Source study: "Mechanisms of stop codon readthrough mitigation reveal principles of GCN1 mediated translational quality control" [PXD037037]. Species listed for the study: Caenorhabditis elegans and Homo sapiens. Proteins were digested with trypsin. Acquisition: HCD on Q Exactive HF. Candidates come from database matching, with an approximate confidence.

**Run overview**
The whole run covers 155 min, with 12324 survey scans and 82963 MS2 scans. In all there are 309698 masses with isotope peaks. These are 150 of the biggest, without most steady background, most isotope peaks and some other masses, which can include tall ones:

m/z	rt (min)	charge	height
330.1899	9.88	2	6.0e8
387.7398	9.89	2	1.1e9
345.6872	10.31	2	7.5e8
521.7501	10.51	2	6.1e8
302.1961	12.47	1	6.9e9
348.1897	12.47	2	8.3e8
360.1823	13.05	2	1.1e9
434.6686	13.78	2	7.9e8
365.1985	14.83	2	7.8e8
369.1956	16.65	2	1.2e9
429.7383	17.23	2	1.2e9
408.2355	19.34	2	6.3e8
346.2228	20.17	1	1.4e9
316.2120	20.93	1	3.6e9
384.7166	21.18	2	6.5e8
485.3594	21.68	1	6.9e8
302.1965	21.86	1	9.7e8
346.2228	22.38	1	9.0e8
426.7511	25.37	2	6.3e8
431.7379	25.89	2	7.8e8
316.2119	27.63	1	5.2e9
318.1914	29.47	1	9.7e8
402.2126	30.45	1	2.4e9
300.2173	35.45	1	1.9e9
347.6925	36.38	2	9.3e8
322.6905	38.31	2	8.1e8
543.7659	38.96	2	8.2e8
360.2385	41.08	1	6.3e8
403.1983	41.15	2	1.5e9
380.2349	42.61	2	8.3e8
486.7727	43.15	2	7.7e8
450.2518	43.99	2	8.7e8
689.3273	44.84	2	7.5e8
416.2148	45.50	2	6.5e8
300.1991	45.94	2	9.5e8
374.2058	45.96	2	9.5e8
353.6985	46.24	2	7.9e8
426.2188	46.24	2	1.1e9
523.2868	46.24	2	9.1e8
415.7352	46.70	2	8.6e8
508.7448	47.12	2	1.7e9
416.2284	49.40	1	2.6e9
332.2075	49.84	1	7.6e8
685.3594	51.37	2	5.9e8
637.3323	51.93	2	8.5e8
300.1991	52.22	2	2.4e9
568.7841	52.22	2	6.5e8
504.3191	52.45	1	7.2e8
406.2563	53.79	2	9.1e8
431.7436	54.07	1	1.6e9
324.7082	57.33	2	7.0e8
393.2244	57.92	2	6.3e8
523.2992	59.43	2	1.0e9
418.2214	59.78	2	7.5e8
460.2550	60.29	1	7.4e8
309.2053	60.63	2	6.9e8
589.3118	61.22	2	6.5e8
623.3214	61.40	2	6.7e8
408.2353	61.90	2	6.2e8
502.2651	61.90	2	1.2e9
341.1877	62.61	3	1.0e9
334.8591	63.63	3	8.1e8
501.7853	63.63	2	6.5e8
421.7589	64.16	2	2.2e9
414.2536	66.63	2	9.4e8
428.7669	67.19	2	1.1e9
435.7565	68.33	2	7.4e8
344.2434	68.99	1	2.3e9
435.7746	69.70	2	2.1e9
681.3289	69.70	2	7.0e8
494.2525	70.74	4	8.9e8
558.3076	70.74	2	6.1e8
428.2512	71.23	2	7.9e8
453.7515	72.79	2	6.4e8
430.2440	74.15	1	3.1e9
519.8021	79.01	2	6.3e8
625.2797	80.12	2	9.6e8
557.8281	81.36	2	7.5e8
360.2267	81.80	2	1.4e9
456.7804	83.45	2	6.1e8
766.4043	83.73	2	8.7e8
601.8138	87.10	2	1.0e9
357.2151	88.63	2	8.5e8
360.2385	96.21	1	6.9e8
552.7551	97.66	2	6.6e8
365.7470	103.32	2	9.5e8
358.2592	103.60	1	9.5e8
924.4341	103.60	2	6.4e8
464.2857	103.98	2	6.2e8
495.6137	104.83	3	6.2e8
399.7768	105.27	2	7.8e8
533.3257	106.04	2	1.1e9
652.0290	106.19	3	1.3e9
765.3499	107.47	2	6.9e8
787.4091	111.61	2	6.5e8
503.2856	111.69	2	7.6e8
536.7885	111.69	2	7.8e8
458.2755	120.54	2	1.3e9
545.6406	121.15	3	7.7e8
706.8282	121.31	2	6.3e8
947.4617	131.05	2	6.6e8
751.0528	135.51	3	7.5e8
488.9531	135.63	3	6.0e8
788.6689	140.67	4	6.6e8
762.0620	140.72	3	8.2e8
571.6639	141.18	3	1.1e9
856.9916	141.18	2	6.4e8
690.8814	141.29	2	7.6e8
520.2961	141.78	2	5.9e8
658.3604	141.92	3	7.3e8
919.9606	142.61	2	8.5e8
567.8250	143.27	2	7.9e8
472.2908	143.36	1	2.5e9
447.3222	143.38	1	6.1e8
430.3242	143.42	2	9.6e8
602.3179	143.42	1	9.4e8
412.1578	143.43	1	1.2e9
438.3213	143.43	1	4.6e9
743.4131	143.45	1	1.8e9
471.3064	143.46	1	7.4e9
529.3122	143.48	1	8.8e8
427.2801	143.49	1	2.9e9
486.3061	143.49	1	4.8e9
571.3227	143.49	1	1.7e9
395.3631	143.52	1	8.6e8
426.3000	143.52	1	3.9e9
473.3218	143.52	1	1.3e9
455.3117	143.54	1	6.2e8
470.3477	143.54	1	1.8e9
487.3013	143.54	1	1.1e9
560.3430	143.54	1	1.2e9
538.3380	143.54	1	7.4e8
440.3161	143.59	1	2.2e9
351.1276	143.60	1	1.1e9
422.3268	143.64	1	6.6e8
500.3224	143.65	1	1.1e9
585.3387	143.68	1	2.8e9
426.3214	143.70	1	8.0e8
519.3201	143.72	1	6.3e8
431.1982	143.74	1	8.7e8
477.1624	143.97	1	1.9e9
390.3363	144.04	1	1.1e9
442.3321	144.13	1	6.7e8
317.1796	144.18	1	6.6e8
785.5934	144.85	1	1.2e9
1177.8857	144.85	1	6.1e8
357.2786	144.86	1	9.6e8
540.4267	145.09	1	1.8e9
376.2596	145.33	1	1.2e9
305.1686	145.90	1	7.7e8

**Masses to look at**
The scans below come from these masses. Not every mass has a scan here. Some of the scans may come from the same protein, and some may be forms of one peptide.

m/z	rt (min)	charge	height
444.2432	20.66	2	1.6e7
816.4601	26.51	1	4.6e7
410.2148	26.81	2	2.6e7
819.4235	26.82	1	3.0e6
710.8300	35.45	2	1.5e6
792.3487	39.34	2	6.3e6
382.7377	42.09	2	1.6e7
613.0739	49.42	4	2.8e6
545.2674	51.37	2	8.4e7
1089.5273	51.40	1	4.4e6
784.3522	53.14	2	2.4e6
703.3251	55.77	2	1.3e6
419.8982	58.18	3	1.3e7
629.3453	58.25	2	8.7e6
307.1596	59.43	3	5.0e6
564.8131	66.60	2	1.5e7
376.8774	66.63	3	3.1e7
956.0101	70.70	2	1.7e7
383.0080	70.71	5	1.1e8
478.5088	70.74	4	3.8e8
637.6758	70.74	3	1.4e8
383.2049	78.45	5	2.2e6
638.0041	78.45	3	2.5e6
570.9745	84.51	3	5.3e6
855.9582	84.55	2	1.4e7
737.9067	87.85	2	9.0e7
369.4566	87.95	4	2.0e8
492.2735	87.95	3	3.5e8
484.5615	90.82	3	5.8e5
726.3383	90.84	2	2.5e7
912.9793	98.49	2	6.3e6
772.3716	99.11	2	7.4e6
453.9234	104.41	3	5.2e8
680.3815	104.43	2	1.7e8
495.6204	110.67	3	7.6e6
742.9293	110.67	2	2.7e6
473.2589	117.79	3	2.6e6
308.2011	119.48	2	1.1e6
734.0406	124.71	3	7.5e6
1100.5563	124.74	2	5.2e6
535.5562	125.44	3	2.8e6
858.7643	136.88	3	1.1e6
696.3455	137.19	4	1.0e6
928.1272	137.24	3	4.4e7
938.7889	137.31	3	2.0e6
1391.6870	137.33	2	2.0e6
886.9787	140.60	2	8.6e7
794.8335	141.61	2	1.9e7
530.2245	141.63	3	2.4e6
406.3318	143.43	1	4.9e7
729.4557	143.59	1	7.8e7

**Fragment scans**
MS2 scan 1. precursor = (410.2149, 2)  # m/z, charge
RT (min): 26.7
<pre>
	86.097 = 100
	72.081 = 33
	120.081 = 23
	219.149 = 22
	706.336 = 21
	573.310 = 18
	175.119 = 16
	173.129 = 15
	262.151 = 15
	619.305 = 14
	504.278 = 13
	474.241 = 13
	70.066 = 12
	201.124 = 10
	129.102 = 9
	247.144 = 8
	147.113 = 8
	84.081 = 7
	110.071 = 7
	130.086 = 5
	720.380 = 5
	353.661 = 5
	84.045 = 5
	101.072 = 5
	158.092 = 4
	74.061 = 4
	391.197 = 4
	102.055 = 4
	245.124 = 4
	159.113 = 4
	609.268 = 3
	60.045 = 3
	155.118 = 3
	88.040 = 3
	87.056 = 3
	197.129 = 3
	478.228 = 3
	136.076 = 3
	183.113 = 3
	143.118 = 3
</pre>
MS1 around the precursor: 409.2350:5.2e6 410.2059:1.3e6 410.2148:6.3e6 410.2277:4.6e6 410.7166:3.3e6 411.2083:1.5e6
Annotated peaks:
Imm-S 60.05
Imm-E-H2O 84.05
Imm-L/I 86.10
Imm-D 88.04
Imm-E 102.06
y1-NH3 158.09
a2 173.13
y1 175.12
b2-H2O 183.11
b2 201.12
y2-NH3 245.12
y2 262.15
y3 391.20
y4 504.28
y5 619.31
y6 706.34
Likeliest peptide: LSDLESR
ID confidence: 98%
Protein: Intermediate filament protein ifa-2 (mua-6, O02365) (or a close relative)

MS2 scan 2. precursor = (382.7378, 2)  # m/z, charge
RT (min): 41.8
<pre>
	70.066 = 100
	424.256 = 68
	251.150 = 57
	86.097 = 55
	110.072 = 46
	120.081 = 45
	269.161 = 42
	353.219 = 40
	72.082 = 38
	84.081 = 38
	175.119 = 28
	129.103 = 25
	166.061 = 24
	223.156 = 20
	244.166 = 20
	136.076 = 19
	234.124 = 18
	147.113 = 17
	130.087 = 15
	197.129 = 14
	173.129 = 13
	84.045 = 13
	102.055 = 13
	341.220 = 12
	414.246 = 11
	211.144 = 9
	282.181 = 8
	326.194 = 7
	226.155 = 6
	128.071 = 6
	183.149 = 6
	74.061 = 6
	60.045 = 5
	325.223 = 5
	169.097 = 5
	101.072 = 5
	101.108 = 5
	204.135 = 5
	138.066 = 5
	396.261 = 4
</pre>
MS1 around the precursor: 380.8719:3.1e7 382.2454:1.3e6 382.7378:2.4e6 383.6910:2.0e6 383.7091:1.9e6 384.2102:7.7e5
Annotated peaks:
Imm-P 70.07
Imm-V 72.08
Imm-K-NH3 84.08
Imm-L/I 86.10
Imm-K 101.11
y1-H2O 129.10
y1-NH3 130.09
y1 147.11
b2 197.13
y2-H2O 226.16
y2 244.17
y3 341.22
a4 396.26
b4 424.26
Likeliest peptide: VPNLPPK
ID confidence: 45%
Runners-up: VPNIPPK (45%)
Protein: E3 ubiquitin-protein ligase RING2 homolog spat-3 (spat-3, H2KYH3) (or a close relative)

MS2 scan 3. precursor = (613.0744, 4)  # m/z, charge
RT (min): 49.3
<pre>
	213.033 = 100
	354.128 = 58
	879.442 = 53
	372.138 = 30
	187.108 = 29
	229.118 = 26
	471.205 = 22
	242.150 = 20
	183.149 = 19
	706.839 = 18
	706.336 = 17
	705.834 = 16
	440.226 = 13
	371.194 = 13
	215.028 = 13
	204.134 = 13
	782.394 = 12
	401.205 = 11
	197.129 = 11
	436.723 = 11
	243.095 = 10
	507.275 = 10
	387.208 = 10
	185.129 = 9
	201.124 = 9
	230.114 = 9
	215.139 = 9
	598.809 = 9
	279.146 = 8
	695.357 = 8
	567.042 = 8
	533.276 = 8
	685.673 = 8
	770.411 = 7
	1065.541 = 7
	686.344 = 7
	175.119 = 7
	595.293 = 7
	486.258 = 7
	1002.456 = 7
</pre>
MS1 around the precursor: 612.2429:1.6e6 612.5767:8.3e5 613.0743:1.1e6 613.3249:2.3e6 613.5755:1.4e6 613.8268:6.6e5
Annotated peaks:
b2 185.13
y2-NH3 187.11
y2 204.13
int. K(+58.01)PS 371.19
y9++ 440.23
y5 507.28
y10++ 533.28
y22++++ 567.04
y20+++ 685.67
y7 695.36
y8 782.39
y9 879.44
y10 1065.54
Likeliest peptide: ALPIHTSAGHAVTQK(+58.01)PSSTTTTGK
ID confidence: 40%
Protein: Stress-induced protein 1 (sip-1, Q20363), if the peptide is right

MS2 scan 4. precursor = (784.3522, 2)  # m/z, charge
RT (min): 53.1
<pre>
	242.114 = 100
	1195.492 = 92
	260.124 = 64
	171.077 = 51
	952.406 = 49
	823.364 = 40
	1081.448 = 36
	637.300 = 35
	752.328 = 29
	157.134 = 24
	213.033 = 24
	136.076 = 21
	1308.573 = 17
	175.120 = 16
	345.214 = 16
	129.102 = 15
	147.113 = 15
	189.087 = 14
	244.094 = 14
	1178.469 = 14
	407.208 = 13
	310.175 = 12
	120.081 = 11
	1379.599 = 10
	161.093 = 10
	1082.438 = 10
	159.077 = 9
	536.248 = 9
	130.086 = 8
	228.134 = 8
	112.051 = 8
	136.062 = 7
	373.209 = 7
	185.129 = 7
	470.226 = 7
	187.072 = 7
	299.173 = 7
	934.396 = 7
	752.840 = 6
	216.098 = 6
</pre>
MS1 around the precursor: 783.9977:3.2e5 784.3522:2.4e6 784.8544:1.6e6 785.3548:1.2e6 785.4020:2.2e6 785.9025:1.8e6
Annotated peaks:
int. AI-CO 157.13
int. SA 159.08
a2 161.09
b2-H2O 171.08
y1 175.12
int. AI 185.13
int. AD 187.07
b2 189.09
int. NE-CO 216.10
int. IN 228.13
b3-H2O 242.11
int. NE 244.09
b3 260.12
int. AIN 299.17
a4 345.21
b4 373.21
y3 407.21
b5-NH3 470.23
y4 536.25
y5 637.30
y6 752.33
y7 823.36
y8-H2O 934.40
y8 952.41
y9 1081.45
y10-NH3 1178.47
y10 1195.49
y11 1308.57
Likeliest peptide: TSAINEEADTETMR
ID confidence: 99%
Protein: Intermediate filament protein ifa-2 (mua-6, O02365)

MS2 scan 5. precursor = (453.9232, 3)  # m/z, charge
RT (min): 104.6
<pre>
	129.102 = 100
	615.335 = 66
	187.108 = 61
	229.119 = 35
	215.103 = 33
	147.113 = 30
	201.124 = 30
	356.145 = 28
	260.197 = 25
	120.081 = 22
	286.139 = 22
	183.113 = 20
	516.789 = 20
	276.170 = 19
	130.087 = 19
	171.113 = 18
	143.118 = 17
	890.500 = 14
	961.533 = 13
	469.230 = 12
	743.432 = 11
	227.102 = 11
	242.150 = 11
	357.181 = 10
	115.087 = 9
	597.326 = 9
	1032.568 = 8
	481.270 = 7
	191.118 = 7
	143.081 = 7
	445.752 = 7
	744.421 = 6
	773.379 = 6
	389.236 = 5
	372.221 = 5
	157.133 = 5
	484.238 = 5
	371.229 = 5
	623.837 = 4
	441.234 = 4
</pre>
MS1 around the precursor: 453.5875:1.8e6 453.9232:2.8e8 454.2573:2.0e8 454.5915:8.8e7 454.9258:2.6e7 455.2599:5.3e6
Annotated peaks:
int. AA-CO 115.09
Imm-F 120.08
y1-H2O 129.10
y1-NH3 130.09
int. AA 143.08
int. VA-CO 143.12
y1 147.11
int. VA 171.11
int. DV-CO 187.11
a2 201.12
int. DV 215.10
int. PE 227.10
b2 229.12
int. VAA 242.15
y2 260.20
int. FK 276.17
int. DVA 286.14
int. PEE 356.15
y3-H2O 371.23
y6++ 372.22
y3 389.24
y7++ 445.75
int. PEEL 469.23
y8++ 481.27
int. KPEE 484.24
y9++ 516.79
y5-H2O 597.33
y5 615.34
y11++ 623.84
y6 743.43
y7 890.50
y8 961.53
y9 1032.57
Likeliest peptide: LDVAAFKPEELK
ID confidence: 99%
Protein: Stress-induced protein 1 (sip-1, Q20363)

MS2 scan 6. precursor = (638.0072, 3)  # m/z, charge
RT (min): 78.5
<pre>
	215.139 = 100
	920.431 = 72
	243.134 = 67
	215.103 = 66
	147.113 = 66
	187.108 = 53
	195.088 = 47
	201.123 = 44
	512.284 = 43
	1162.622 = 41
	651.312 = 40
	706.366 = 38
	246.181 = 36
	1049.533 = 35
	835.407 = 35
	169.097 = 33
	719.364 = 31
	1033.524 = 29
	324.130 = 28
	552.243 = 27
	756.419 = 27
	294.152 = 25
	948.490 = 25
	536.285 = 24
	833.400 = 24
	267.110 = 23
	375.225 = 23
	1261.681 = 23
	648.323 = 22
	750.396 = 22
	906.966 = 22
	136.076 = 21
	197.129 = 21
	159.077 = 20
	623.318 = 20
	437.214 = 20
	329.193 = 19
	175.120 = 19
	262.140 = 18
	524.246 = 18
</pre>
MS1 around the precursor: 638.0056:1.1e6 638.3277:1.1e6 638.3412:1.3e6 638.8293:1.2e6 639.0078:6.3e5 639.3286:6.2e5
Annotated peaks:
y1 147.11
a2 187.11
int. GH 195.09
int. LT-H2O 197.13
b2 215.10
int. LT 215.14
int. LE 243.13
y2 246.18
int. HE 267.11
int. EGH 324.13
y3 375.23
int. LEGH 437.21
y4 512.28
a6 623.32
b6 651.31
y6 706.37
y7 835.41
y16++ 906.97
y8 948.49
y9 1049.53
y10 1162.62
y11 1261.68
Likeliest peptide: VN(+0.98)LEGHVLTIEGHHEVK
ID confidence: 90%
Protein: Stress-induced protein 1 (sip-1, Q20363)

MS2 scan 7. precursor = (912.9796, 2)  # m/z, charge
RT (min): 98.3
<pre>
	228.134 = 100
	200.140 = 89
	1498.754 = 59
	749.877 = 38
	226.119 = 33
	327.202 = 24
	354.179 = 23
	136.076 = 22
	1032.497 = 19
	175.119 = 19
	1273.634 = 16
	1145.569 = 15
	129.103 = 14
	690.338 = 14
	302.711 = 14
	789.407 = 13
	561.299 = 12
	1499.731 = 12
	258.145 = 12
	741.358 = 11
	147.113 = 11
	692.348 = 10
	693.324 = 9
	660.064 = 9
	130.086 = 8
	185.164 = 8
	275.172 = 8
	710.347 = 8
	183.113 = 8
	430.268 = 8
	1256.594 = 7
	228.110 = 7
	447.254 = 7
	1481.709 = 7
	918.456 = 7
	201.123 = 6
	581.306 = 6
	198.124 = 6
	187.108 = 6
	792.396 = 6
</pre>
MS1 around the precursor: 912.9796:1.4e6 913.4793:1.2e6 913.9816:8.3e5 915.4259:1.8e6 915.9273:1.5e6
Annotated peaks:
y1-H2O 129.10
y1-NH3 130.09
y1 147.11
int. PQ-CO 198.12
a2 200.14
int. PQ 226.12
b2 228.13
y2-NH3 258.15
y2 275.17
b3 327.20
int. PQQ 354.18
y4 447.25
y5 561.30
int. PQQLN 581.31
y6 690.34
y12-H2O++ 692.35
int. PQQLNE 710.35
y13-NH3++ 741.36
y13++ 749.88
y7 789.41
y8 918.46
y9 1032.50
y10 1145.57
y11-NH3 1256.59
y11 1273.63
y13-NH3 1481.71
y13 1498.75
Likeliest peptide: NIVPQQLNEVENTAQK
ID confidence: 99%
Protein: Stress-induced protein 1 (sip-1, Q20363)

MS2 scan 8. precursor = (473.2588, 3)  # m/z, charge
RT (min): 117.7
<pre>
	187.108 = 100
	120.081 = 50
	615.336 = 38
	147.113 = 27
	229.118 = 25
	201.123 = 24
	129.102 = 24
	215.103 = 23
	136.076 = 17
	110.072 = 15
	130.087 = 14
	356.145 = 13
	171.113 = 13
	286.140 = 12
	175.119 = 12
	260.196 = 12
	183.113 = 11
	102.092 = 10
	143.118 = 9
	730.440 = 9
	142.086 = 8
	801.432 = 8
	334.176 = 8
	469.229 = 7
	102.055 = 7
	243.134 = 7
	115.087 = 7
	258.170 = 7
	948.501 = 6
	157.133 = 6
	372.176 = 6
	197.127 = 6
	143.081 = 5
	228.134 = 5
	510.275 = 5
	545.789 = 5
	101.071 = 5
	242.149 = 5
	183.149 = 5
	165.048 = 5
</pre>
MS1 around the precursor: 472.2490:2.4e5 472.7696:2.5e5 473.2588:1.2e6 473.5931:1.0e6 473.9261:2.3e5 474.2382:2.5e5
Against scan 5, this peptide measures about 58.01 Da heavier. Recurring here: scan 5's b2, y1, y2 and y5. Shifted by that mass, divided by the ion's charge: scan 5's y6 to 801.43, y7 to 948.50, y8++ to 510.28, y9++ to 545.79.
Annotated peaks:
Imm-E 102.06
Imm-F 120.08
y1-H2O 129.10
y1-NH3 130.09
y1 147.11
a2 201.12
b2 229.12
int. VAA 242.15
y2 260.20
int. DVA 286.14
int. PEE 356.15
int. EEL 372.18
int. PEEL 469.23
y8++ 510.28
y9++ 545.79
y5 615.34
y6 801.43
y7 948.50
Likeliest peptide: LDVAAFK(+58.01)PEELK
ID confidence: 75%
Protein: Stress-induced protein 1 (sip-1, Q20363), if the peptide is right

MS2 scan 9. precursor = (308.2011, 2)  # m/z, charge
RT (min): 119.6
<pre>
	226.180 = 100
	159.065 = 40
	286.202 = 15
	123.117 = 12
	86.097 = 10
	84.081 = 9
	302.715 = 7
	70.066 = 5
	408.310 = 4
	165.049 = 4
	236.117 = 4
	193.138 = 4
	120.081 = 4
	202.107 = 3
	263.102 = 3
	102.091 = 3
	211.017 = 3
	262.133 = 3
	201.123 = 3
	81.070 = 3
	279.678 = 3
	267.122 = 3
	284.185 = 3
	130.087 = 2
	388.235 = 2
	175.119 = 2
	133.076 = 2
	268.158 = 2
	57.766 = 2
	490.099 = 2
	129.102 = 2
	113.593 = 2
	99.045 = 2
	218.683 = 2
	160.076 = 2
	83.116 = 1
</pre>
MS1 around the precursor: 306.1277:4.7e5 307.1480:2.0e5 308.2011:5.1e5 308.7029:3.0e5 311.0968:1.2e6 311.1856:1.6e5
Annotated peaks: none made
Likeliest peptide: none found

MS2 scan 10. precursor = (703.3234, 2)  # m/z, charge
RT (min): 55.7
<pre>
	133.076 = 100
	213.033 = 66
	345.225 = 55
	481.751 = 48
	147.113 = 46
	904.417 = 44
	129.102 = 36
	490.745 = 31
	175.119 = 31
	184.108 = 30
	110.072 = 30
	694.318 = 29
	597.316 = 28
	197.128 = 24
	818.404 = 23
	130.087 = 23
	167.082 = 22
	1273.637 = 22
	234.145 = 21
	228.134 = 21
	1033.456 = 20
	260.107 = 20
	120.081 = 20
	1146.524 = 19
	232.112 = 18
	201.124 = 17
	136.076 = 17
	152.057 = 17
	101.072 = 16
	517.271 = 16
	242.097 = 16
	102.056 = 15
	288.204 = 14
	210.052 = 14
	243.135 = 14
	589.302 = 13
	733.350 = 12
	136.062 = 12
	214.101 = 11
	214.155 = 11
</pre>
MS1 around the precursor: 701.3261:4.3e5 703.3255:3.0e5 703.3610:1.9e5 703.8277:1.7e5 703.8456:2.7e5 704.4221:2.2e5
Annotated peaks:
a1 101.07
Imm-E 102.06
y1 175.12
a2 232.11
b2-H2O 242.10
b2 260.11
y2 288.20
y3 345.23
y5 517.27
precursor-H2O++ 694.32
y7 733.35
y9 904.42
y10 1033.46
Likeliest peptide: QMLEGNSEGN(+0.98)GLR
ID confidence: 98%
Protein: Intermediate filament protein ifa-2 (mua-6, O02365)

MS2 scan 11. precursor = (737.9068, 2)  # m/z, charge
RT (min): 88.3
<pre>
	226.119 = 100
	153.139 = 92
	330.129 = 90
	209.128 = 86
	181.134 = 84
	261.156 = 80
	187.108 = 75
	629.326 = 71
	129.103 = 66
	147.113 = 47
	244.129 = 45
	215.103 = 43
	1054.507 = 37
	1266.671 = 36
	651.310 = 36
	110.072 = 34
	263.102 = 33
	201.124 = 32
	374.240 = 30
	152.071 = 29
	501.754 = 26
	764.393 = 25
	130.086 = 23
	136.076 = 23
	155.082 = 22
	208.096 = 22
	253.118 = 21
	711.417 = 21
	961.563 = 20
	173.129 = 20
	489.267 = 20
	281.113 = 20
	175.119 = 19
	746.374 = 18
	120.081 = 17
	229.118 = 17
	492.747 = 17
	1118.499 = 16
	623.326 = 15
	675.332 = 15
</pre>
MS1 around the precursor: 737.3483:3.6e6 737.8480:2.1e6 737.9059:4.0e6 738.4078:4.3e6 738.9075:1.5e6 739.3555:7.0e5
Annotated peaks:
Imm-H 110.07
y1-H2O 129.10
y1-NH3 130.09
y1 147.11
int. TV-CO 173.13
a2 187.11
int. TV 201.12
b2 215.10
int. DL 229.12
y2-NH3 244.13
y2 261.16
b3 330.13
y3 374.24
b9-H2O++ 492.75
b9++ 501.75
b6 651.31
y6 711.42
b7 764.39
y8 961.56
Likeliest peptide: DVDLAHIHTVINK
ID confidence: 99%
Protein: Stress-induced protein 1 (sip-1, Q20363)

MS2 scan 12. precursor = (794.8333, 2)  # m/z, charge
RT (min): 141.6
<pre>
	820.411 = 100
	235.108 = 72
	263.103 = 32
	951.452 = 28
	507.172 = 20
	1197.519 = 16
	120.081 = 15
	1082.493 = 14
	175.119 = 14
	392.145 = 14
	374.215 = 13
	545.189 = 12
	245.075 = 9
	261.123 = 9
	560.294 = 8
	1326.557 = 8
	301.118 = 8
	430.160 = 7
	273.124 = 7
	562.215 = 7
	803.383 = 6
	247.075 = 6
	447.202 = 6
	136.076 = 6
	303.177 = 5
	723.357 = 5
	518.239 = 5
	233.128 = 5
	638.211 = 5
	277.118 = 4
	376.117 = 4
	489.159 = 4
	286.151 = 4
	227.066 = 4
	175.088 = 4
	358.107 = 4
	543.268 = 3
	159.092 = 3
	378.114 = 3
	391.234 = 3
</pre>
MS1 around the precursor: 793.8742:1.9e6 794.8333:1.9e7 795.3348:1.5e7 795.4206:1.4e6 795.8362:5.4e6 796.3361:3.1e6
Annotated peaks:
Imm-F 120.08
Imm-Y 136.08
Imm-W 159.09
y1 175.12
int. ED-H2O 227.07
int. PY-CO 233.13
a2 235.11
int. ED 245.08
int. DM 247.08
int. PY 261.12
b2 263.10
int. FE 277.12
y2-NH3 286.15
y2 303.18
int. EDM-H2O 358.11
y3 374.22
int. EDM 376.12
int. DMM 378.11
b3 392.15
int. PYW 447.20
b4-H2O 489.16
b4 507.17
int. PYWA 518.24
y4-NH3 543.27
y4 560.29
b5 638.21
y5 723.36
y6-NH3 803.38
y6 820.41
y7 951.45
y8 1082.49
y9 1197.52
y10 1326.56
Likeliest peptide: DFEDMMPYWAQR
ID confidence: 99%
Protein: Stress-induced protein 1 (sip-1, Q20363)

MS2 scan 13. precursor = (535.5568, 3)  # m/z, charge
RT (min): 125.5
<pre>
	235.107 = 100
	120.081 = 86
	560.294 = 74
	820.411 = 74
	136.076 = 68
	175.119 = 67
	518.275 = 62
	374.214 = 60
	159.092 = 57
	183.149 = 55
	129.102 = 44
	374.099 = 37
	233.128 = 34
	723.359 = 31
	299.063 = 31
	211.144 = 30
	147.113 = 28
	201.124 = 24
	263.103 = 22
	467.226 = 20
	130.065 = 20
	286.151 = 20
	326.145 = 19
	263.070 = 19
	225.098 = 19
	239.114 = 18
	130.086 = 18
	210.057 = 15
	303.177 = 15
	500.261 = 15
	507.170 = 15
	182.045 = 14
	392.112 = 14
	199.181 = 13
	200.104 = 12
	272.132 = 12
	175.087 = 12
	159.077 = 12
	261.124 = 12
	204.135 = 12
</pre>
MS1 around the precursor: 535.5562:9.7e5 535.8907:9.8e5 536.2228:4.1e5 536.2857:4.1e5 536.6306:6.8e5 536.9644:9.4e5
Compared with scan 12, the neutral mass is about 16.00 Da heavier. Recurring here: scan 12's b2, b4, y1, y2, y3, y4, y5 and y6.
Annotated peaks:
Imm-F 120.08
Imm-Y 136.08
Imm-W 159.09
y1 175.12
int. AQ 200.10
int. PY-CO 233.13
a2 235.11
int. PY 261.12
b2 263.10
y2-NH3 286.15
y2 303.18
y3 374.21
b4 507.17
y4 560.29
y5 723.36
y6 820.41
Likeliest peptide: DFEDMM(+15.99)PYWAQR
ID confidence: 60%
Runners-up: DFEDM(+15.99)MPYWAQR (40%)
Protein: Stress-induced protein 1 (sip-1, Q20363)

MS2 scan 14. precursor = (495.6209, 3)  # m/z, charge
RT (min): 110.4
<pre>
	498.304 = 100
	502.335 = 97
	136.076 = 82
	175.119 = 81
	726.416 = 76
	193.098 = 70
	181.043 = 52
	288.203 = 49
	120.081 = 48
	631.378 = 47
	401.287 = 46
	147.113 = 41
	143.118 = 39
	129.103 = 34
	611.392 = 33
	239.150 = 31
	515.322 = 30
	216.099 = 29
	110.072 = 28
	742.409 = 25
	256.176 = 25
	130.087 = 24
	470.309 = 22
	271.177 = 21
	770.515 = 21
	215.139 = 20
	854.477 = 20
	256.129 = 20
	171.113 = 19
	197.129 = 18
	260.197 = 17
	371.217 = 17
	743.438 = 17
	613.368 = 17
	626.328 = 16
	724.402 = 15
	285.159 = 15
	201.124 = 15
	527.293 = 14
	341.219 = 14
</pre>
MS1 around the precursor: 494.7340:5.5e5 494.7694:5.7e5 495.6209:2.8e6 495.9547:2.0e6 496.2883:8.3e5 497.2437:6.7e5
Annotated peaks:
y1 175.12
int. TL-H2O 197.13
int. TL 215.14
b2-NH3 239.15
b2 256.18
y2-NH3 271.18
y2 288.20
y6-H2O++ 371.22
y3 401.29
a4 470.31
b4 498.30
y4 502.34
b5 611.39
y5-H2O 613.37
y5 631.38
b6 726.42
y6-NH3 742.41
b7 854.48
Likeliest peptide: VRIELDQETLLR
ID confidence: 99%
Protein: Intermediate filament protein ifa-2 (mua-6, O02365)

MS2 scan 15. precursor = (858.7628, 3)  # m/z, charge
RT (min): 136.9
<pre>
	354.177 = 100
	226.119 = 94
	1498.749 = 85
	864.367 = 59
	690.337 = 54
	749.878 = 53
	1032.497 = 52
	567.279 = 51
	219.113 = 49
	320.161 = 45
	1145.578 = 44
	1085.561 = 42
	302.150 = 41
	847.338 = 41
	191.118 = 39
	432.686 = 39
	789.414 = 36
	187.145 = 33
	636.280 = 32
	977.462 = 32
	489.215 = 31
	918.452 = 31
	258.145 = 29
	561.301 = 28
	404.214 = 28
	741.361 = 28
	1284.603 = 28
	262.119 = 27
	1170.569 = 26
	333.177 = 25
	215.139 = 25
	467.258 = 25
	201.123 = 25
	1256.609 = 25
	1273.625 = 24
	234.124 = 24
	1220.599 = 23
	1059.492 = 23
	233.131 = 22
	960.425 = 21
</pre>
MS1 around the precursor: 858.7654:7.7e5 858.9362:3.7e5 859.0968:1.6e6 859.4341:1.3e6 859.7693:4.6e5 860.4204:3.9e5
Relative to scan 7, this peptide measures about 749.32 Da heavier. Shared peaks include scan 7's y5, y6, y7, y8, y9, y10, y13 and y13++.
Annotated peaks:
int. PQ 226.12
a2 233.13
int. NF-CO 234.12
y2-NH3 258.15
int. NF 262.12
int. PQQ 354.18
int. PQQL 467.26
b4 489.22
y5 561.30
b5 636.28
y6 690.34
y13-NH3++ 741.36
y13++ 749.88
y7 789.41
b7-NH3 847.34
b7 864.37
y8 918.45
b8-NH3 960.43
y9 1032.50
b9-NH3 1059.49
y10 1145.58
y11-NH3 1256.61
b11-NH3 1284.60
y13 1498.75
Likeliest peptide: M(+15.99)LNNFNNIVPQQLNEVENTAQK
ID confidence: 99%
Protein: Stress-induced protein 1 (sip-1, Q20363)

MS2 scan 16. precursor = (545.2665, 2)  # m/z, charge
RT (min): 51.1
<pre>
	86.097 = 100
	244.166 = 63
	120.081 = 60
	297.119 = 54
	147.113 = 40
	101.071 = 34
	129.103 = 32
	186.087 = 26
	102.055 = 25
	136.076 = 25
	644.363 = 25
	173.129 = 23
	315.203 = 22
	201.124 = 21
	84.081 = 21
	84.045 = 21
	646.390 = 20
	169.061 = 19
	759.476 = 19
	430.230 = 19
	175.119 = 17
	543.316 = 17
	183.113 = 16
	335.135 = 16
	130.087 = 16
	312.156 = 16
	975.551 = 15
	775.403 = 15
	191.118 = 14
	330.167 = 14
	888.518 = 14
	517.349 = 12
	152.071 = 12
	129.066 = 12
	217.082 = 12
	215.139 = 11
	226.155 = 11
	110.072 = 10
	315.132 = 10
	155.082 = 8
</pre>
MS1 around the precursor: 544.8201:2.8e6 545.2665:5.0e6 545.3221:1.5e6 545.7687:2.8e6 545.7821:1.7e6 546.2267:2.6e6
Annotated peaks:
Imm-E-H2O 84.05
Imm-K-NH3 84.08
Imm-L/I 86.10
Imm-Q 101.07
a1 102.06
y1-H2O 129.10
y1-NH3 130.09
y1 147.11
b2-H2O 169.06
int. GQ 186.09
int. TI 215.14
y2-H2O 226.16
y2 244.17
b3-H2O 297.12
int. TID-H2O 312.16
b3 315.13
y3 315.20
int. TID 330.17
y4 430.23
y5 543.32
y6 644.36
y7 775.40
Likeliest peptide: EGQMTIDAPK
ID confidence: 99%
Protein: Stress-induced protein 1 (sip-1, Q20363)

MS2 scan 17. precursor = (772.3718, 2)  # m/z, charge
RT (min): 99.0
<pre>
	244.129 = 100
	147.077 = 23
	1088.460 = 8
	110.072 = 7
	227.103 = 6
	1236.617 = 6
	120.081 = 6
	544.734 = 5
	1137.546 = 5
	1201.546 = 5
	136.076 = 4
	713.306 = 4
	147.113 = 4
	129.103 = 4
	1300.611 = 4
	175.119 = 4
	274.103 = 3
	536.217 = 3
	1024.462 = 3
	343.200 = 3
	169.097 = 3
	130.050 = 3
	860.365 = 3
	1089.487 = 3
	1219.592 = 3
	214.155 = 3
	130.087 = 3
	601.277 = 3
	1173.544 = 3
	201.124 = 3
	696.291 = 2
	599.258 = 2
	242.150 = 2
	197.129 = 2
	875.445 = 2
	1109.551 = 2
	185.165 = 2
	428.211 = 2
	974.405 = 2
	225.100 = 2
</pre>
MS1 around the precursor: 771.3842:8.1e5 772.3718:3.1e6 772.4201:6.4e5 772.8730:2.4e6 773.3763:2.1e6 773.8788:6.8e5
Annotated peaks:
Imm-H 110.07
Imm-F 120.08
y1-NH3 130.05
y1 147.08
int. VP 197.13
b2 225.10
y2-NH3 227.10
y2 244.13
y3 343.20
b9-NH3++ 536.22
b9++ 544.73
b5 599.26
b10++ 601.28
b6 713.31
b9-CH4SO 1024.46
b9 1088.46
b10-CH4SO 1137.55
a10 1173.54
b10 1201.55
b11-CH4SO 1236.62
b11 1300.61
Likeliest peptide: HSM(+15.99)LNNFNNIVPQ
ID confidence: 98%
Protein: Stress-induced protein 1 (sip-1, Q20363)

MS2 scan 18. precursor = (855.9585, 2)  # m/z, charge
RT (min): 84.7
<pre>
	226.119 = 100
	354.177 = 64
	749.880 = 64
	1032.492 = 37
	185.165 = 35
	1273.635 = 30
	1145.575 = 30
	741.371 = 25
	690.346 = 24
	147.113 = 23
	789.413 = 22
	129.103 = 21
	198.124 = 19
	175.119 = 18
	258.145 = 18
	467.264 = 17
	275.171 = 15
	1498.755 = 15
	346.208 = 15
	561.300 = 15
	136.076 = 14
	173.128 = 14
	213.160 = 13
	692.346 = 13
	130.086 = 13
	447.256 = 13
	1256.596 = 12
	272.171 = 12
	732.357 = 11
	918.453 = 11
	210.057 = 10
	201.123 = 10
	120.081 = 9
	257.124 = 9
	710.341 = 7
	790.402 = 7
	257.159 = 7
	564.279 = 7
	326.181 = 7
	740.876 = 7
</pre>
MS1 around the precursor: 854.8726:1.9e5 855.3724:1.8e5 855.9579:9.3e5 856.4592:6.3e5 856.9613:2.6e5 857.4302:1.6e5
Against scan 7, this peptide measures about 114.04 Da lighter. The peaks in common include scan 7's y6, y7, y8, y9, y10, y11, y13 and y13++. Moved by the same mass: scan 7's b3 to 213.16 (b2 here).
Annotated peaks:
y1-H2O 129.10
y1-NH3 130.09
y1 147.11
a2 185.17
int. PQ-CO 198.12
b2 213.16
int. PQ 226.12
int. QQ 257.12
y2-H2O 257.16
y2-NH3 258.15
y2 275.17
y3 346.21
int. PQQ 354.18
y4 447.26
int. PQQL 467.26
y5 561.30
y6 690.35
y12-H2O++ 692.35
y13-H2O++ 740.88
y13-NH3++ 741.37
y13++ 749.88
y7 789.41
y14-H2O++ 790.40
y8 918.45
y9 1032.49
y10 1145.58
y11 1273.64
y13 1498.76
Likeliest peptide: IVPQQLNEVENTAQK
ID confidence: 99%
Protein: Stress-induced protein 1 (sip-1, Q20363)

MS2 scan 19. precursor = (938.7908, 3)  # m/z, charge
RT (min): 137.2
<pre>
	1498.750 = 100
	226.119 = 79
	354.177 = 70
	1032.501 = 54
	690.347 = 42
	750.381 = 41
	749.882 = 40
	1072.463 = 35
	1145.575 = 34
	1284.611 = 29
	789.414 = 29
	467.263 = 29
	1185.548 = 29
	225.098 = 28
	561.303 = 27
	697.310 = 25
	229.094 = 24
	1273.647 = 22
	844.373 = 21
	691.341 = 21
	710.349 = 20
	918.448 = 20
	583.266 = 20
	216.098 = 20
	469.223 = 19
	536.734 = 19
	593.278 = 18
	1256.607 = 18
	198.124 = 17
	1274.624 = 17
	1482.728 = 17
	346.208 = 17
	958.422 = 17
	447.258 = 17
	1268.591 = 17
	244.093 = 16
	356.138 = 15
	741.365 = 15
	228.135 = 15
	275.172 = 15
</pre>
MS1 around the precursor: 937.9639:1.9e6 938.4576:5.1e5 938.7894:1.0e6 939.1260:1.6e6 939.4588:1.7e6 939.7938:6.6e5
Annotated peaks: none made
Likeliest peptide: no reliable match

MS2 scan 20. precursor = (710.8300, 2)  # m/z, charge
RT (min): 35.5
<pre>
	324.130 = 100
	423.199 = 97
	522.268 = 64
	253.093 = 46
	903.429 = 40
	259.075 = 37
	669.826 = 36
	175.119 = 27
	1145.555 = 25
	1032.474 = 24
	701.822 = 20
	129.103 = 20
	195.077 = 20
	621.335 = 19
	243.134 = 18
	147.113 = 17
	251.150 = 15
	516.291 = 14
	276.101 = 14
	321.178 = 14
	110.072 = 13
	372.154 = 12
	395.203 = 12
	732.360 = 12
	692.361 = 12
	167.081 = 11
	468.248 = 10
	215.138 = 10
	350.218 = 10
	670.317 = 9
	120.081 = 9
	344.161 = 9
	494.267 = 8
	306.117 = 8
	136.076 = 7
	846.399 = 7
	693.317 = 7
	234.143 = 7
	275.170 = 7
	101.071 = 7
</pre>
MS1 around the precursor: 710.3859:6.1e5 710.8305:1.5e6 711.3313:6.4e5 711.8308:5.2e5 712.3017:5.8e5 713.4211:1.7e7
Annotated peaks:
a1 101.07
y1 175.12
b2-NH3 259.08
b2 276.10
b3-NH3 372.15
y5 516.29
precursor-H2O++ 701.82
y7 732.36
y8 846.40
y9 903.43
y10 1032.47
y11 1145.56
Likeliest peptide: QM(+15.99)LEGNSEGNGLR
ID confidence: 99%
Protein: Intermediate filament protein ifa-2 (mua-6, O02365)

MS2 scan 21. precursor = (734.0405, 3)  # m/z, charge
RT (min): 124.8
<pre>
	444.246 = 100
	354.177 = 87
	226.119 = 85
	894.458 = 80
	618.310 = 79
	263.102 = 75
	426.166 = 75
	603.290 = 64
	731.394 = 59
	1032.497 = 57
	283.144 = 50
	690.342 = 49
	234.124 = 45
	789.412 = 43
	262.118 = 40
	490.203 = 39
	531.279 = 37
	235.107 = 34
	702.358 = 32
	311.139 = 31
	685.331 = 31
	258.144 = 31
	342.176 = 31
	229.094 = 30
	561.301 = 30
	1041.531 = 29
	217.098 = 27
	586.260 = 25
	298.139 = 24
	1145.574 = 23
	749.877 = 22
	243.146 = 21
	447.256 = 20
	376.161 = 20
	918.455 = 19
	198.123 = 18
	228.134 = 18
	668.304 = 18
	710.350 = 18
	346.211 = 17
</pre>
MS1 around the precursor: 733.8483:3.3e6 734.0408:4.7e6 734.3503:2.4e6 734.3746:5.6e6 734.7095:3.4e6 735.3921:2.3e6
Compared with scan 7, this peptide measures about 375.16 Da heavier. Shared peaks include scan 7's y4, y5, y6, y7, y8, y9, y10 and y13++. Moved by the same mass: scan 7's b2 to 603.29 (b5 here), b3 to 702.36 (b6 here).
Annotated peaks:
a2 234.12
y2-NH3 258.14
b2 262.12
int. NNI 342.18
y3 346.21
int. PQQ 354.18
b3 376.16
y4 447.26
b4 490.20
y5 561.30
b5-NH3 586.26
b5 603.29
b6-NH3 685.33
y6 690.34
b6 702.36
int. PQQLNE 710.35
y13++ 749.88
y7 789.41
y8 918.46
y9 1032.50
y10 1145.57
Likeliest peptide: NFNNIVPQQLNEVENTAQK
ID confidence: 99%
Protein: Stress-induced protein 1 (sip-1, Q20363)

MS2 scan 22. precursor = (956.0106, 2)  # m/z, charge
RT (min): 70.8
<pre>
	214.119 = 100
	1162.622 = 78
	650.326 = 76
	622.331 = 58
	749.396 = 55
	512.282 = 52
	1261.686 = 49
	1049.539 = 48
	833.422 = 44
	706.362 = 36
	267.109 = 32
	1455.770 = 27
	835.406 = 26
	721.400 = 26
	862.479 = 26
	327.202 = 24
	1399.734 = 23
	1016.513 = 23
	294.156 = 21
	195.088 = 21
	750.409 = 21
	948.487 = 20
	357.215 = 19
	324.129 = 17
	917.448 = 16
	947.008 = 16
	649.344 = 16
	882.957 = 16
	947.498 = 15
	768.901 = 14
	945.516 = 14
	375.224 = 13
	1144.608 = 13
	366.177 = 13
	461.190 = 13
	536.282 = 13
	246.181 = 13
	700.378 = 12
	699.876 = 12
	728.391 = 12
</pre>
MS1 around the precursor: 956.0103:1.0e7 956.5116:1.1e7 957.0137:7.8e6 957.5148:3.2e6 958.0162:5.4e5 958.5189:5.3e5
Relative to scan 6, this peptide measures about 0.99 Da lighter. Shared peaks include scan 6's y3, y4, y6, y7, y8, y9, y10 and y11. Moved by the same mass: scan 6's b6 to 650.33.
Annotated peaks:
int. GH 195.09
b2 214.12
y2 246.18
int. HE 267.11
int. GHV 294.16
int. EGH 324.13
b3 327.20
y3-H2O 357.22
int. HEV 366.18
y3 375.22
int. EGHH 461.19
y4 512.28
a6 622.33
y5 649.34
b6 650.33
y12++ 699.88
y12++ isotope 700.38
y6 706.36
a7 721.40
y13++ 728.39
b7 749.40
b14++ 768.90
b15++ 833.42
y7 835.41
b8 862.48
b16++ 882.96
b9-H2O 945.52
precursor-H2O++ 947.01
precursor-NH3++ 947.50
y8 948.49
y9 1049.54
y10-H2O 1144.61
y10 1162.62
y11 1261.69
b13 1399.73
y13 1455.77
Likeliest peptide: VNLEGHVLTIEGHHEVK
ID confidence: 99%
Protein: Stress-induced protein 1 (sip-1, Q20363)

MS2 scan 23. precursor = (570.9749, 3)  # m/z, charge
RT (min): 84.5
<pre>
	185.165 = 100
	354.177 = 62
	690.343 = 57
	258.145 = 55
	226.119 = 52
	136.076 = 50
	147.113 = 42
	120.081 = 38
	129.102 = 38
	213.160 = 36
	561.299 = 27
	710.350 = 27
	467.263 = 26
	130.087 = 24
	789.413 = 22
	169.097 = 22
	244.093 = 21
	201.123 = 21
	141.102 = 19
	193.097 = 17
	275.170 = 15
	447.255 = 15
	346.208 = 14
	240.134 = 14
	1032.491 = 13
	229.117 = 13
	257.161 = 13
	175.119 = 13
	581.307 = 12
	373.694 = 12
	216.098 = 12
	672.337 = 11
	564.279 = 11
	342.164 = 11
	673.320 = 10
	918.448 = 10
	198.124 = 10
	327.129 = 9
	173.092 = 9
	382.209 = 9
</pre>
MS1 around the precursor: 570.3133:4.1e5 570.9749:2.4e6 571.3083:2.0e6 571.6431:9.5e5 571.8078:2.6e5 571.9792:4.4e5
Same neutral mass as scan 18, at another charge and at about the same time. Shared peaks include that scan's y2, y3, y4, y5, y6, y7, y8 and y9.
Annotated peaks:
y1-H2O 129.10
y1-NH3 130.09
y1 147.11
int. TA 173.09
a2 185.17
int. PQ-CO 198.12
int. EV-CO 201.12
b2 213.16
int. NT 216.10
int. PQ 226.12
int. EV 229.12
int. NE 244.09
y2-H2O 257.16
y2-NH3 258.15
y2 275.17
y3 346.21
int. PQQ 354.18
y4 447.26
int. PQQL 467.26
y5 561.30
y10-H2O++ 564.28
int. PQQLN 581.31
y6-H2O 672.34
y6-NH3 673.32
y6 690.34
int. PQQLNE 710.35
y7 789.41
y8 918.45
y9 1032.49
Likeliest peptide: IVPQQLNEVENTAQK
ID confidence: 99%
Protein: Stress-induced protein 1 (sip-1, Q20363)

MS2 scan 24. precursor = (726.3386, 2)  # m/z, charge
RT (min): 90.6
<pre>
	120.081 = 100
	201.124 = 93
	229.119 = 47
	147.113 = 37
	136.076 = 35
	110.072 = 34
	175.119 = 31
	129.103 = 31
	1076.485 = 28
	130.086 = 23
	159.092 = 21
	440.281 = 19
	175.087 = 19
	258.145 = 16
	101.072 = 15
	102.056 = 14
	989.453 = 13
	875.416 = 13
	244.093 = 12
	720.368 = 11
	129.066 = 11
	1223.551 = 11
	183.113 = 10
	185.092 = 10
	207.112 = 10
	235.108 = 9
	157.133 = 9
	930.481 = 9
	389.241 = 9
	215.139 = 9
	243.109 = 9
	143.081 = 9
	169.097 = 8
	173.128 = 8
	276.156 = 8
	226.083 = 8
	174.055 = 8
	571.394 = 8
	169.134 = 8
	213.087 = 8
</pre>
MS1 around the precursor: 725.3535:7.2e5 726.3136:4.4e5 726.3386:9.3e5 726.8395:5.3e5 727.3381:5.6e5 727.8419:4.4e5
Annotated peaks:
Imm-Q 101.07
Imm-E 102.06
Imm-F 120.08
y1-H2O 129.10
y1-NH3 130.09
y1 147.11
a2 201.12
int. FS-CO 207.11
b2 229.12
int. FS 235.11
int. QN 243.11
int. DQ 244.09
y2-H2O 258.15
y2 276.16
y3 389.24
y7 875.42
y8 989.45
y9 1076.49
y10 1223.55
Likeliest peptide: DLFSNDQNELEK
ID confidence: 99%
Protein: Transmembrane protein (msa-1, P91844)

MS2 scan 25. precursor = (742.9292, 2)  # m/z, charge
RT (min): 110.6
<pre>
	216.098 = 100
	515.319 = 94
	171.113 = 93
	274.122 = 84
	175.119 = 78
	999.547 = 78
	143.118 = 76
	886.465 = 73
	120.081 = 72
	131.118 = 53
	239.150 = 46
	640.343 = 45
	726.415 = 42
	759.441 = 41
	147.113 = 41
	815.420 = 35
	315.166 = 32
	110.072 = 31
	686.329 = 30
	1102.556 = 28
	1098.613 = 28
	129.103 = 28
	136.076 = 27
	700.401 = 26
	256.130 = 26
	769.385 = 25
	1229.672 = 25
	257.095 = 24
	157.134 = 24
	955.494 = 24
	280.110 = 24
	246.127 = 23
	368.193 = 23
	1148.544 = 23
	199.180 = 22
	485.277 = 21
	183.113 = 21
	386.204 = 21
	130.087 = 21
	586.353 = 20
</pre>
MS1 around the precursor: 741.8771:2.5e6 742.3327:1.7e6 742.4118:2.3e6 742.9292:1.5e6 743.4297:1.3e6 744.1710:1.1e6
Annotated peaks:
y1 175.12
b2-NH3 239.15
y8-H2O++ 485.28
b6 726.42
y6 759.44
y10 1229.67
Likeliest peptide: VRIELDQETLLR
ID confidence: 90%
Protein: Intermediate filament protein ifa-2 (mua-6, O02365)

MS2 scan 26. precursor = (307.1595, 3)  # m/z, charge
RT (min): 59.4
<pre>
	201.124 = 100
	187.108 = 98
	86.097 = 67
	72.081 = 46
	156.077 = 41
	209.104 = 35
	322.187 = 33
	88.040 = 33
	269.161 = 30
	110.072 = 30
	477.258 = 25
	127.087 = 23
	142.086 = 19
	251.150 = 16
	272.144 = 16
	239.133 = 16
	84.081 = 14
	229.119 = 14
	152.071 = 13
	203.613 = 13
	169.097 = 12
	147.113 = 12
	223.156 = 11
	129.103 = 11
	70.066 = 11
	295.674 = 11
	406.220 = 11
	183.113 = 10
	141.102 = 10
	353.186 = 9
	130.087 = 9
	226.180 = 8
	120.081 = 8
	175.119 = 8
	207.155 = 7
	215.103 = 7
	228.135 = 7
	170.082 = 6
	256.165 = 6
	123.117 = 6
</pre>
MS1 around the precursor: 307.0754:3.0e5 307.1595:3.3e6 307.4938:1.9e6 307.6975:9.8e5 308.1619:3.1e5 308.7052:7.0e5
Compared with scan 11, this peptide measures about 555.34 Da lighter. The peaks in common include scan 11's b2. Shifted by that mass: scan 11's y6 to 156.08 (y1 here), y8 to 406.22 (y3 here).
Annotated peaks:
Imm-V 72.08
Imm-L/I 86.10
a1 88.04
Imm-H 110.07
y1 156.08
a2 187.11
int. DL-CO 201.12
y3++ 203.61
int. AH 209.10
b2 215.10
int. DL 229.12
y4++ 239.13
y2-H2O 251.15
y2 269.16
y5++ 295.67
int. LAH 322.19
y6++ 353.19
y3 406.22
y4 477.26
Likeliest peptide: DVDLAHIH
ID confidence: 99%
Protein: Stress-induced protein 1 (sip-1, Q20363)

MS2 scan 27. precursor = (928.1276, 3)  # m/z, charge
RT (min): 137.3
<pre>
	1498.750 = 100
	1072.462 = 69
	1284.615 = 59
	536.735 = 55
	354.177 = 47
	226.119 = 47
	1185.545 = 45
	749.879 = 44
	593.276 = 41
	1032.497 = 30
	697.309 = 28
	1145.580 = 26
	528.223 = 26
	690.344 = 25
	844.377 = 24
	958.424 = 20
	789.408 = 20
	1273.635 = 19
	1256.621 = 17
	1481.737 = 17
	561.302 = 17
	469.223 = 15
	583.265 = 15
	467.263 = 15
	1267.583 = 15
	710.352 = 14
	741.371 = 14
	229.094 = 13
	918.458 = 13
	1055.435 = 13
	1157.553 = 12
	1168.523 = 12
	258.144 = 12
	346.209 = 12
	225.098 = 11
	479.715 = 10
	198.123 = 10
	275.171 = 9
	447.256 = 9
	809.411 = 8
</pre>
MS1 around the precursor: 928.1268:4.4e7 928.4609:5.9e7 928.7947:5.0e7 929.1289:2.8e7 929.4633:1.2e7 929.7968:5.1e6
Relative to scan 21, this peptide measures about 582.26 Da heavier. Recurring here: that scan's y4, y5, y6, y7, y8, y9, y10 and y13++. Shifted by that mass: scan 21's b2 to 844.38 (b7 here), b3 to 958.42 (b8 here), b4 to 1072.46 (b9 here), b5 to 1185.55 (b10 here), b6 to 1284.62 (b11 here).
Annotated peaks:
int. PQ-CO 198.12
b2 225.10
int. PQ 226.12
int. NN 229.09
y2-NH3 258.14
y2 275.17
y3 346.21
int. PQQ 354.18
y4 447.26
int. PQQL 467.26
b4 469.22
b8++ 479.72
b9-NH3++ 528.22
b9++ 536.74
y5 561.30
b5 583.27
b10++ 593.28
y6 690.34
b6 697.31
int. PQQLNE 710.35
y13-NH3++ 741.37
y13++ 749.88
y7 789.41
b7 844.38
y8 918.46
b8 958.42
y9 1032.50
b9-NH3 1055.44
b9 1072.46
y10 1145.58
a10 1157.55
b10-NH3 1168.52
b10 1185.55
y11-NH3 1256.62
b11-NH3 1267.58
y11 1273.64
b11 1284.62
y13 1498.75
Likeliest peptide: HSMLNNFNNIVPQQLNEVENTAQK
ID confidence: 99%
Protein: Stress-induced protein 1 (sip-1, Q20363)

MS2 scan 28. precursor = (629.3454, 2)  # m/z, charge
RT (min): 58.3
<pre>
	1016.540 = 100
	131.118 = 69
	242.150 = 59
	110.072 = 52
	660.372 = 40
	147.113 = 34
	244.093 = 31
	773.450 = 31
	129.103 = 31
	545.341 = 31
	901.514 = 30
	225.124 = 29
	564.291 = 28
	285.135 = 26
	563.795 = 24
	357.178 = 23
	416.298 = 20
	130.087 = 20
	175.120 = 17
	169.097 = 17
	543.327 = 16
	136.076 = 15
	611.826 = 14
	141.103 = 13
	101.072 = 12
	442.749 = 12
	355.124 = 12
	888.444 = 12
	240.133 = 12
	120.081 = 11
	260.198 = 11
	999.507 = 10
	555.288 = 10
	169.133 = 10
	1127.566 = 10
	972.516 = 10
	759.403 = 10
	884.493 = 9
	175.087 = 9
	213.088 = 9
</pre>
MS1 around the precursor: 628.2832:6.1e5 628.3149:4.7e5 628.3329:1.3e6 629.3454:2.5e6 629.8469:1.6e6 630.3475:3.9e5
Annotated peaks:
Imm-Q 101.07
y1-H2O 129.10
y1-NH3 130.09
y1 147.11
b2-NH3 225.12
b2 242.15
int. QD 244.09
b3 357.18
y3 416.30
y7-NH3++ 442.75
y4 545.34
y9-H2O++ 563.80
y9-NH3++ 564.29
y5 660.37
y6 773.45
y7-NH3 884.49
y7 901.51
y8-NH3 999.51
y8 1016.54
y9-NH3 1127.57
Likeliest peptide: LQDQLDELRK
ID confidence: 99%
Protein: Intermediate filament protein ifa-2 (mua-6, O02365)

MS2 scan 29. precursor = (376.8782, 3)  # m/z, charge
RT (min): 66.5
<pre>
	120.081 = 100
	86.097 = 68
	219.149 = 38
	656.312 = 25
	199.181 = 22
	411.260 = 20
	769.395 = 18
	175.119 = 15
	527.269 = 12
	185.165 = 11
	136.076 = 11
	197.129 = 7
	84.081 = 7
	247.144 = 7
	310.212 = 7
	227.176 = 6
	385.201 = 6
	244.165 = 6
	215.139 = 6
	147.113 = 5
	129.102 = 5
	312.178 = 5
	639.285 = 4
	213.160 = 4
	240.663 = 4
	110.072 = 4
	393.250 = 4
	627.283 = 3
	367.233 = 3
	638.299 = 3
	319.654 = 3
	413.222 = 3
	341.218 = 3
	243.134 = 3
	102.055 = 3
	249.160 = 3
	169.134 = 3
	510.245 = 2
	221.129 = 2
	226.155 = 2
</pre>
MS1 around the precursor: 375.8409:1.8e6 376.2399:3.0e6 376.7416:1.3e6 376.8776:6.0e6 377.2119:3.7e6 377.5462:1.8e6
Annotated peaks:
Imm-L/I 86.10
Imm-E 102.06
Imm-H 110.07
Imm-F 120.08
y1 175.12
int. VI-CO 185.17
int. IL-CO 199.18
int. VI 213.16
int. LE-CO 215.14
a2 219.15
int. IL 227.18
int. LE 243.13
b2 247.14
y2 312.18
y5-H2O++ 319.65
y6++ 385.20
y3 413.22
y4-NH3 510.25
y4 527.27
y5-H2O 638.30
y5-NH3 639.29
y5 656.31
y6 769.40
Likeliest peptide: FVILENTHR
ID confidence: 99%
Protein: Intermediate filament protein ifa-2 (mua-6, O02365) (or a close relative)

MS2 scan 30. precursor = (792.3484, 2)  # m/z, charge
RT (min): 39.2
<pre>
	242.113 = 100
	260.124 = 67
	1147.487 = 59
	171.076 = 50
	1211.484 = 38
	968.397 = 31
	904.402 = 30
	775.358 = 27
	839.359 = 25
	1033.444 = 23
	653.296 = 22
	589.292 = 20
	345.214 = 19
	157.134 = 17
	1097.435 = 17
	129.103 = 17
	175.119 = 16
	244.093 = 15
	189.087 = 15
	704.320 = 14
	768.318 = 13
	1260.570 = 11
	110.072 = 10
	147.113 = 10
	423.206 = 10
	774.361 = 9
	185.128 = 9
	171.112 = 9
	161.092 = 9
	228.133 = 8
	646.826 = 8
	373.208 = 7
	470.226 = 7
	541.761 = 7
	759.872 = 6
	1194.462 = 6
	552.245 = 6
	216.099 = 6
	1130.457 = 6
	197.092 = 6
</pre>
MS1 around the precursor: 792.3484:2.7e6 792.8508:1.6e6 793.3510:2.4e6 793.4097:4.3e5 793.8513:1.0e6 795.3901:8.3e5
Relative to scan 4, this peptide measures about 15.99 Da heavier. Recurring here: that scan's b2, b3, b4 and y1. Moved by the same mass: scan 4's y3 to 423.21, y4 to 552.25, y5 to 653.30, y6 to 768.32, y7 to 839.36.
Annotated peaks:
int. AI-CO 157.13
a2 161.09
b2-H2O 171.08
y1 175.12
int. AI 185.13
b2 189.09
int. NE-CO 216.10
int. IN 228.13
b3-H2O 242.11
int. NE 244.09
b3 260.12
a4 345.21
b4 373.21
y3 423.21
b5-NH3 470.23
y4 552.25
y5-CH4SO 589.29
y5 653.30
y6-CH4SO 704.32
y6 768.32
y7-CH4SO 775.36
y7 839.36
y8-CH4SO 904.40
y8 968.40
y9-CH4SO 1033.44
y9 1097.44
y10-CH4SO 1147.49
y10-NH3 1194.46
y10 1211.48
y11-CH4SO 1260.57
Likeliest peptide: TSAINEEADTETM(+15.99)R
ID confidence: 99%
Protein: Intermediate filament protein ifa-2 (mua-6, O02365)

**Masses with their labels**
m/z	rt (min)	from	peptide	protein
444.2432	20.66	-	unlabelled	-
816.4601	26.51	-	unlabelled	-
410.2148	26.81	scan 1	LSDLESR	mua-6 (or a close relative)
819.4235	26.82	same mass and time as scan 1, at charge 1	LSDLESR	mua-6 (or a close relative)
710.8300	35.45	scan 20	QM(+15.99)LEGNSEGNGLR	mua-6
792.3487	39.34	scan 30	TSAINEEADTETM(+15.99)R	mua-6
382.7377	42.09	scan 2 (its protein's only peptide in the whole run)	VPNLPPK (I or L uncertain)	spat-3 (or a close relative) (rests on one peptide)
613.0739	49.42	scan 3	ALPIHTSAGHAVTQK(+58.01)PSSTTTTGK (only a guess)	sip-1, if the peptide is right
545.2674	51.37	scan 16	EGQMTIDAPK	sip-1
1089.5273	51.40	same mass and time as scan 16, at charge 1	EGQMTIDAPK	sip-1
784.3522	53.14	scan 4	TSAINEEADTETMR	mua-6
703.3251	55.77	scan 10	QMLEGNSEGN(+0.98)GLR	mua-6
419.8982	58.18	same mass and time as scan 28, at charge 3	LQDQLDELRK	mua-6
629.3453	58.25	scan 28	LQDQLDELRK	mua-6
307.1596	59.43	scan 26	DVDLAHIH	sip-1
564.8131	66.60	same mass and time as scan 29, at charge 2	FVILENTHR	mua-6 (or a close relative)
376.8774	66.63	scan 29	FVILENTHR	mua-6 (or a close relative)
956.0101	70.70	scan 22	VNLEGHVLTIEGHHEVK	sip-1
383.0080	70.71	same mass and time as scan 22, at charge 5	VNLEGHVLTIEGHHEVK	sip-1
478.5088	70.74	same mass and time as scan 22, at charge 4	VNLEGHVLTIEGHHEVK	sip-1
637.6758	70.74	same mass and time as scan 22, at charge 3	VNLEGHVLTIEGHHEVK	sip-1
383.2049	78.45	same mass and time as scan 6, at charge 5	VN(+0.98)LEGHVLTIEGHHEVK	sip-1
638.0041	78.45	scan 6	VN(+0.98)LEGHVLTIEGHHEVK	sip-1
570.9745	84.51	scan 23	IVPQQLNEVENTAQK	sip-1
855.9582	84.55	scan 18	IVPQQLNEVENTAQK	sip-1
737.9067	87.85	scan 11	DVDLAHIHTVINK	sip-1
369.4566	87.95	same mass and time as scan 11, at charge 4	DVDLAHIHTVINK	sip-1
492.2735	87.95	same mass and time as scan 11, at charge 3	DVDLAHIHTVINK	sip-1
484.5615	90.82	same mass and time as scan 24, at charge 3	DLFSNDQNELEK	msa-1
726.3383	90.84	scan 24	DLFSNDQNELEK	msa-1
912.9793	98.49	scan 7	NIVPQQLNEVENTAQK	sip-1
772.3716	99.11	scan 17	HSM(+15.99)LNNFNNIVPQ	sip-1
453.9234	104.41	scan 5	LDVAAFKPEELK	sip-1
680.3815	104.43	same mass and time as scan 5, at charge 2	LDVAAFKPEELK	sip-1
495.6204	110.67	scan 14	VRIELDQETLLR	mua-6
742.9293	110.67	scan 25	VRIELDQETLLR	mua-6
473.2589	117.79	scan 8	LDVAAFK(+58.01)PEELK (uncertain)	sip-1, if the peptide is right
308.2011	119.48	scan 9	unlabelled	-
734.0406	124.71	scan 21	NFNNIVPQQLNEVENTAQK	sip-1
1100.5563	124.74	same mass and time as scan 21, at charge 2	NFNNIVPQQLNEVENTAQK	sip-1
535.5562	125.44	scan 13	DFEDMM(+15.99)PYWAQR (site uncertain)	sip-1
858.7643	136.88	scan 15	M(+15.99)LNNFNNIVPQQLNEVENTAQK	sip-1
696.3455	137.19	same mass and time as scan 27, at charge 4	HSMLNNFNNIVPQQLNEVENTAQK	sip-1
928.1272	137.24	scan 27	HSMLNNFNNIVPQQLNEVENTAQK	sip-1
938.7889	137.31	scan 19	unlabelled	-
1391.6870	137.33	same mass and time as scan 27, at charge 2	HSMLNNFNNIVPQQLNEVENTAQK	sip-1
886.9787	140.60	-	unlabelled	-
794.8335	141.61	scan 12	DFEDMMPYWAQR	sip-1
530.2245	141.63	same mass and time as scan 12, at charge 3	DFEDMMPYWAQR	sip-1
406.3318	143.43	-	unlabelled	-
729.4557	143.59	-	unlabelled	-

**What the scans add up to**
- Scans 1, 4, 10, 14, 20, 25, 28, 29 and 30: 6 peptides of Intermediate filament protein ifa-2 (mua-6, O02365). These scans cover residues 149-158, 219-230, 343-349, 415-427, 436-449 and 480-488 of its 581 residues. 2 of the peptides could also come from a close relative.
- Scans 5, 6, 7, 11, 12, 13, 15, 16, 17, 18, 21, 22, 23, 26 and 27: 12 peptides of Stress-induced protein 1 (sip-1, Q20363). These scans cover residues 17-52, 57-85 and 104-126 of its 159 residues. Scans 3 and 8 may belong here too.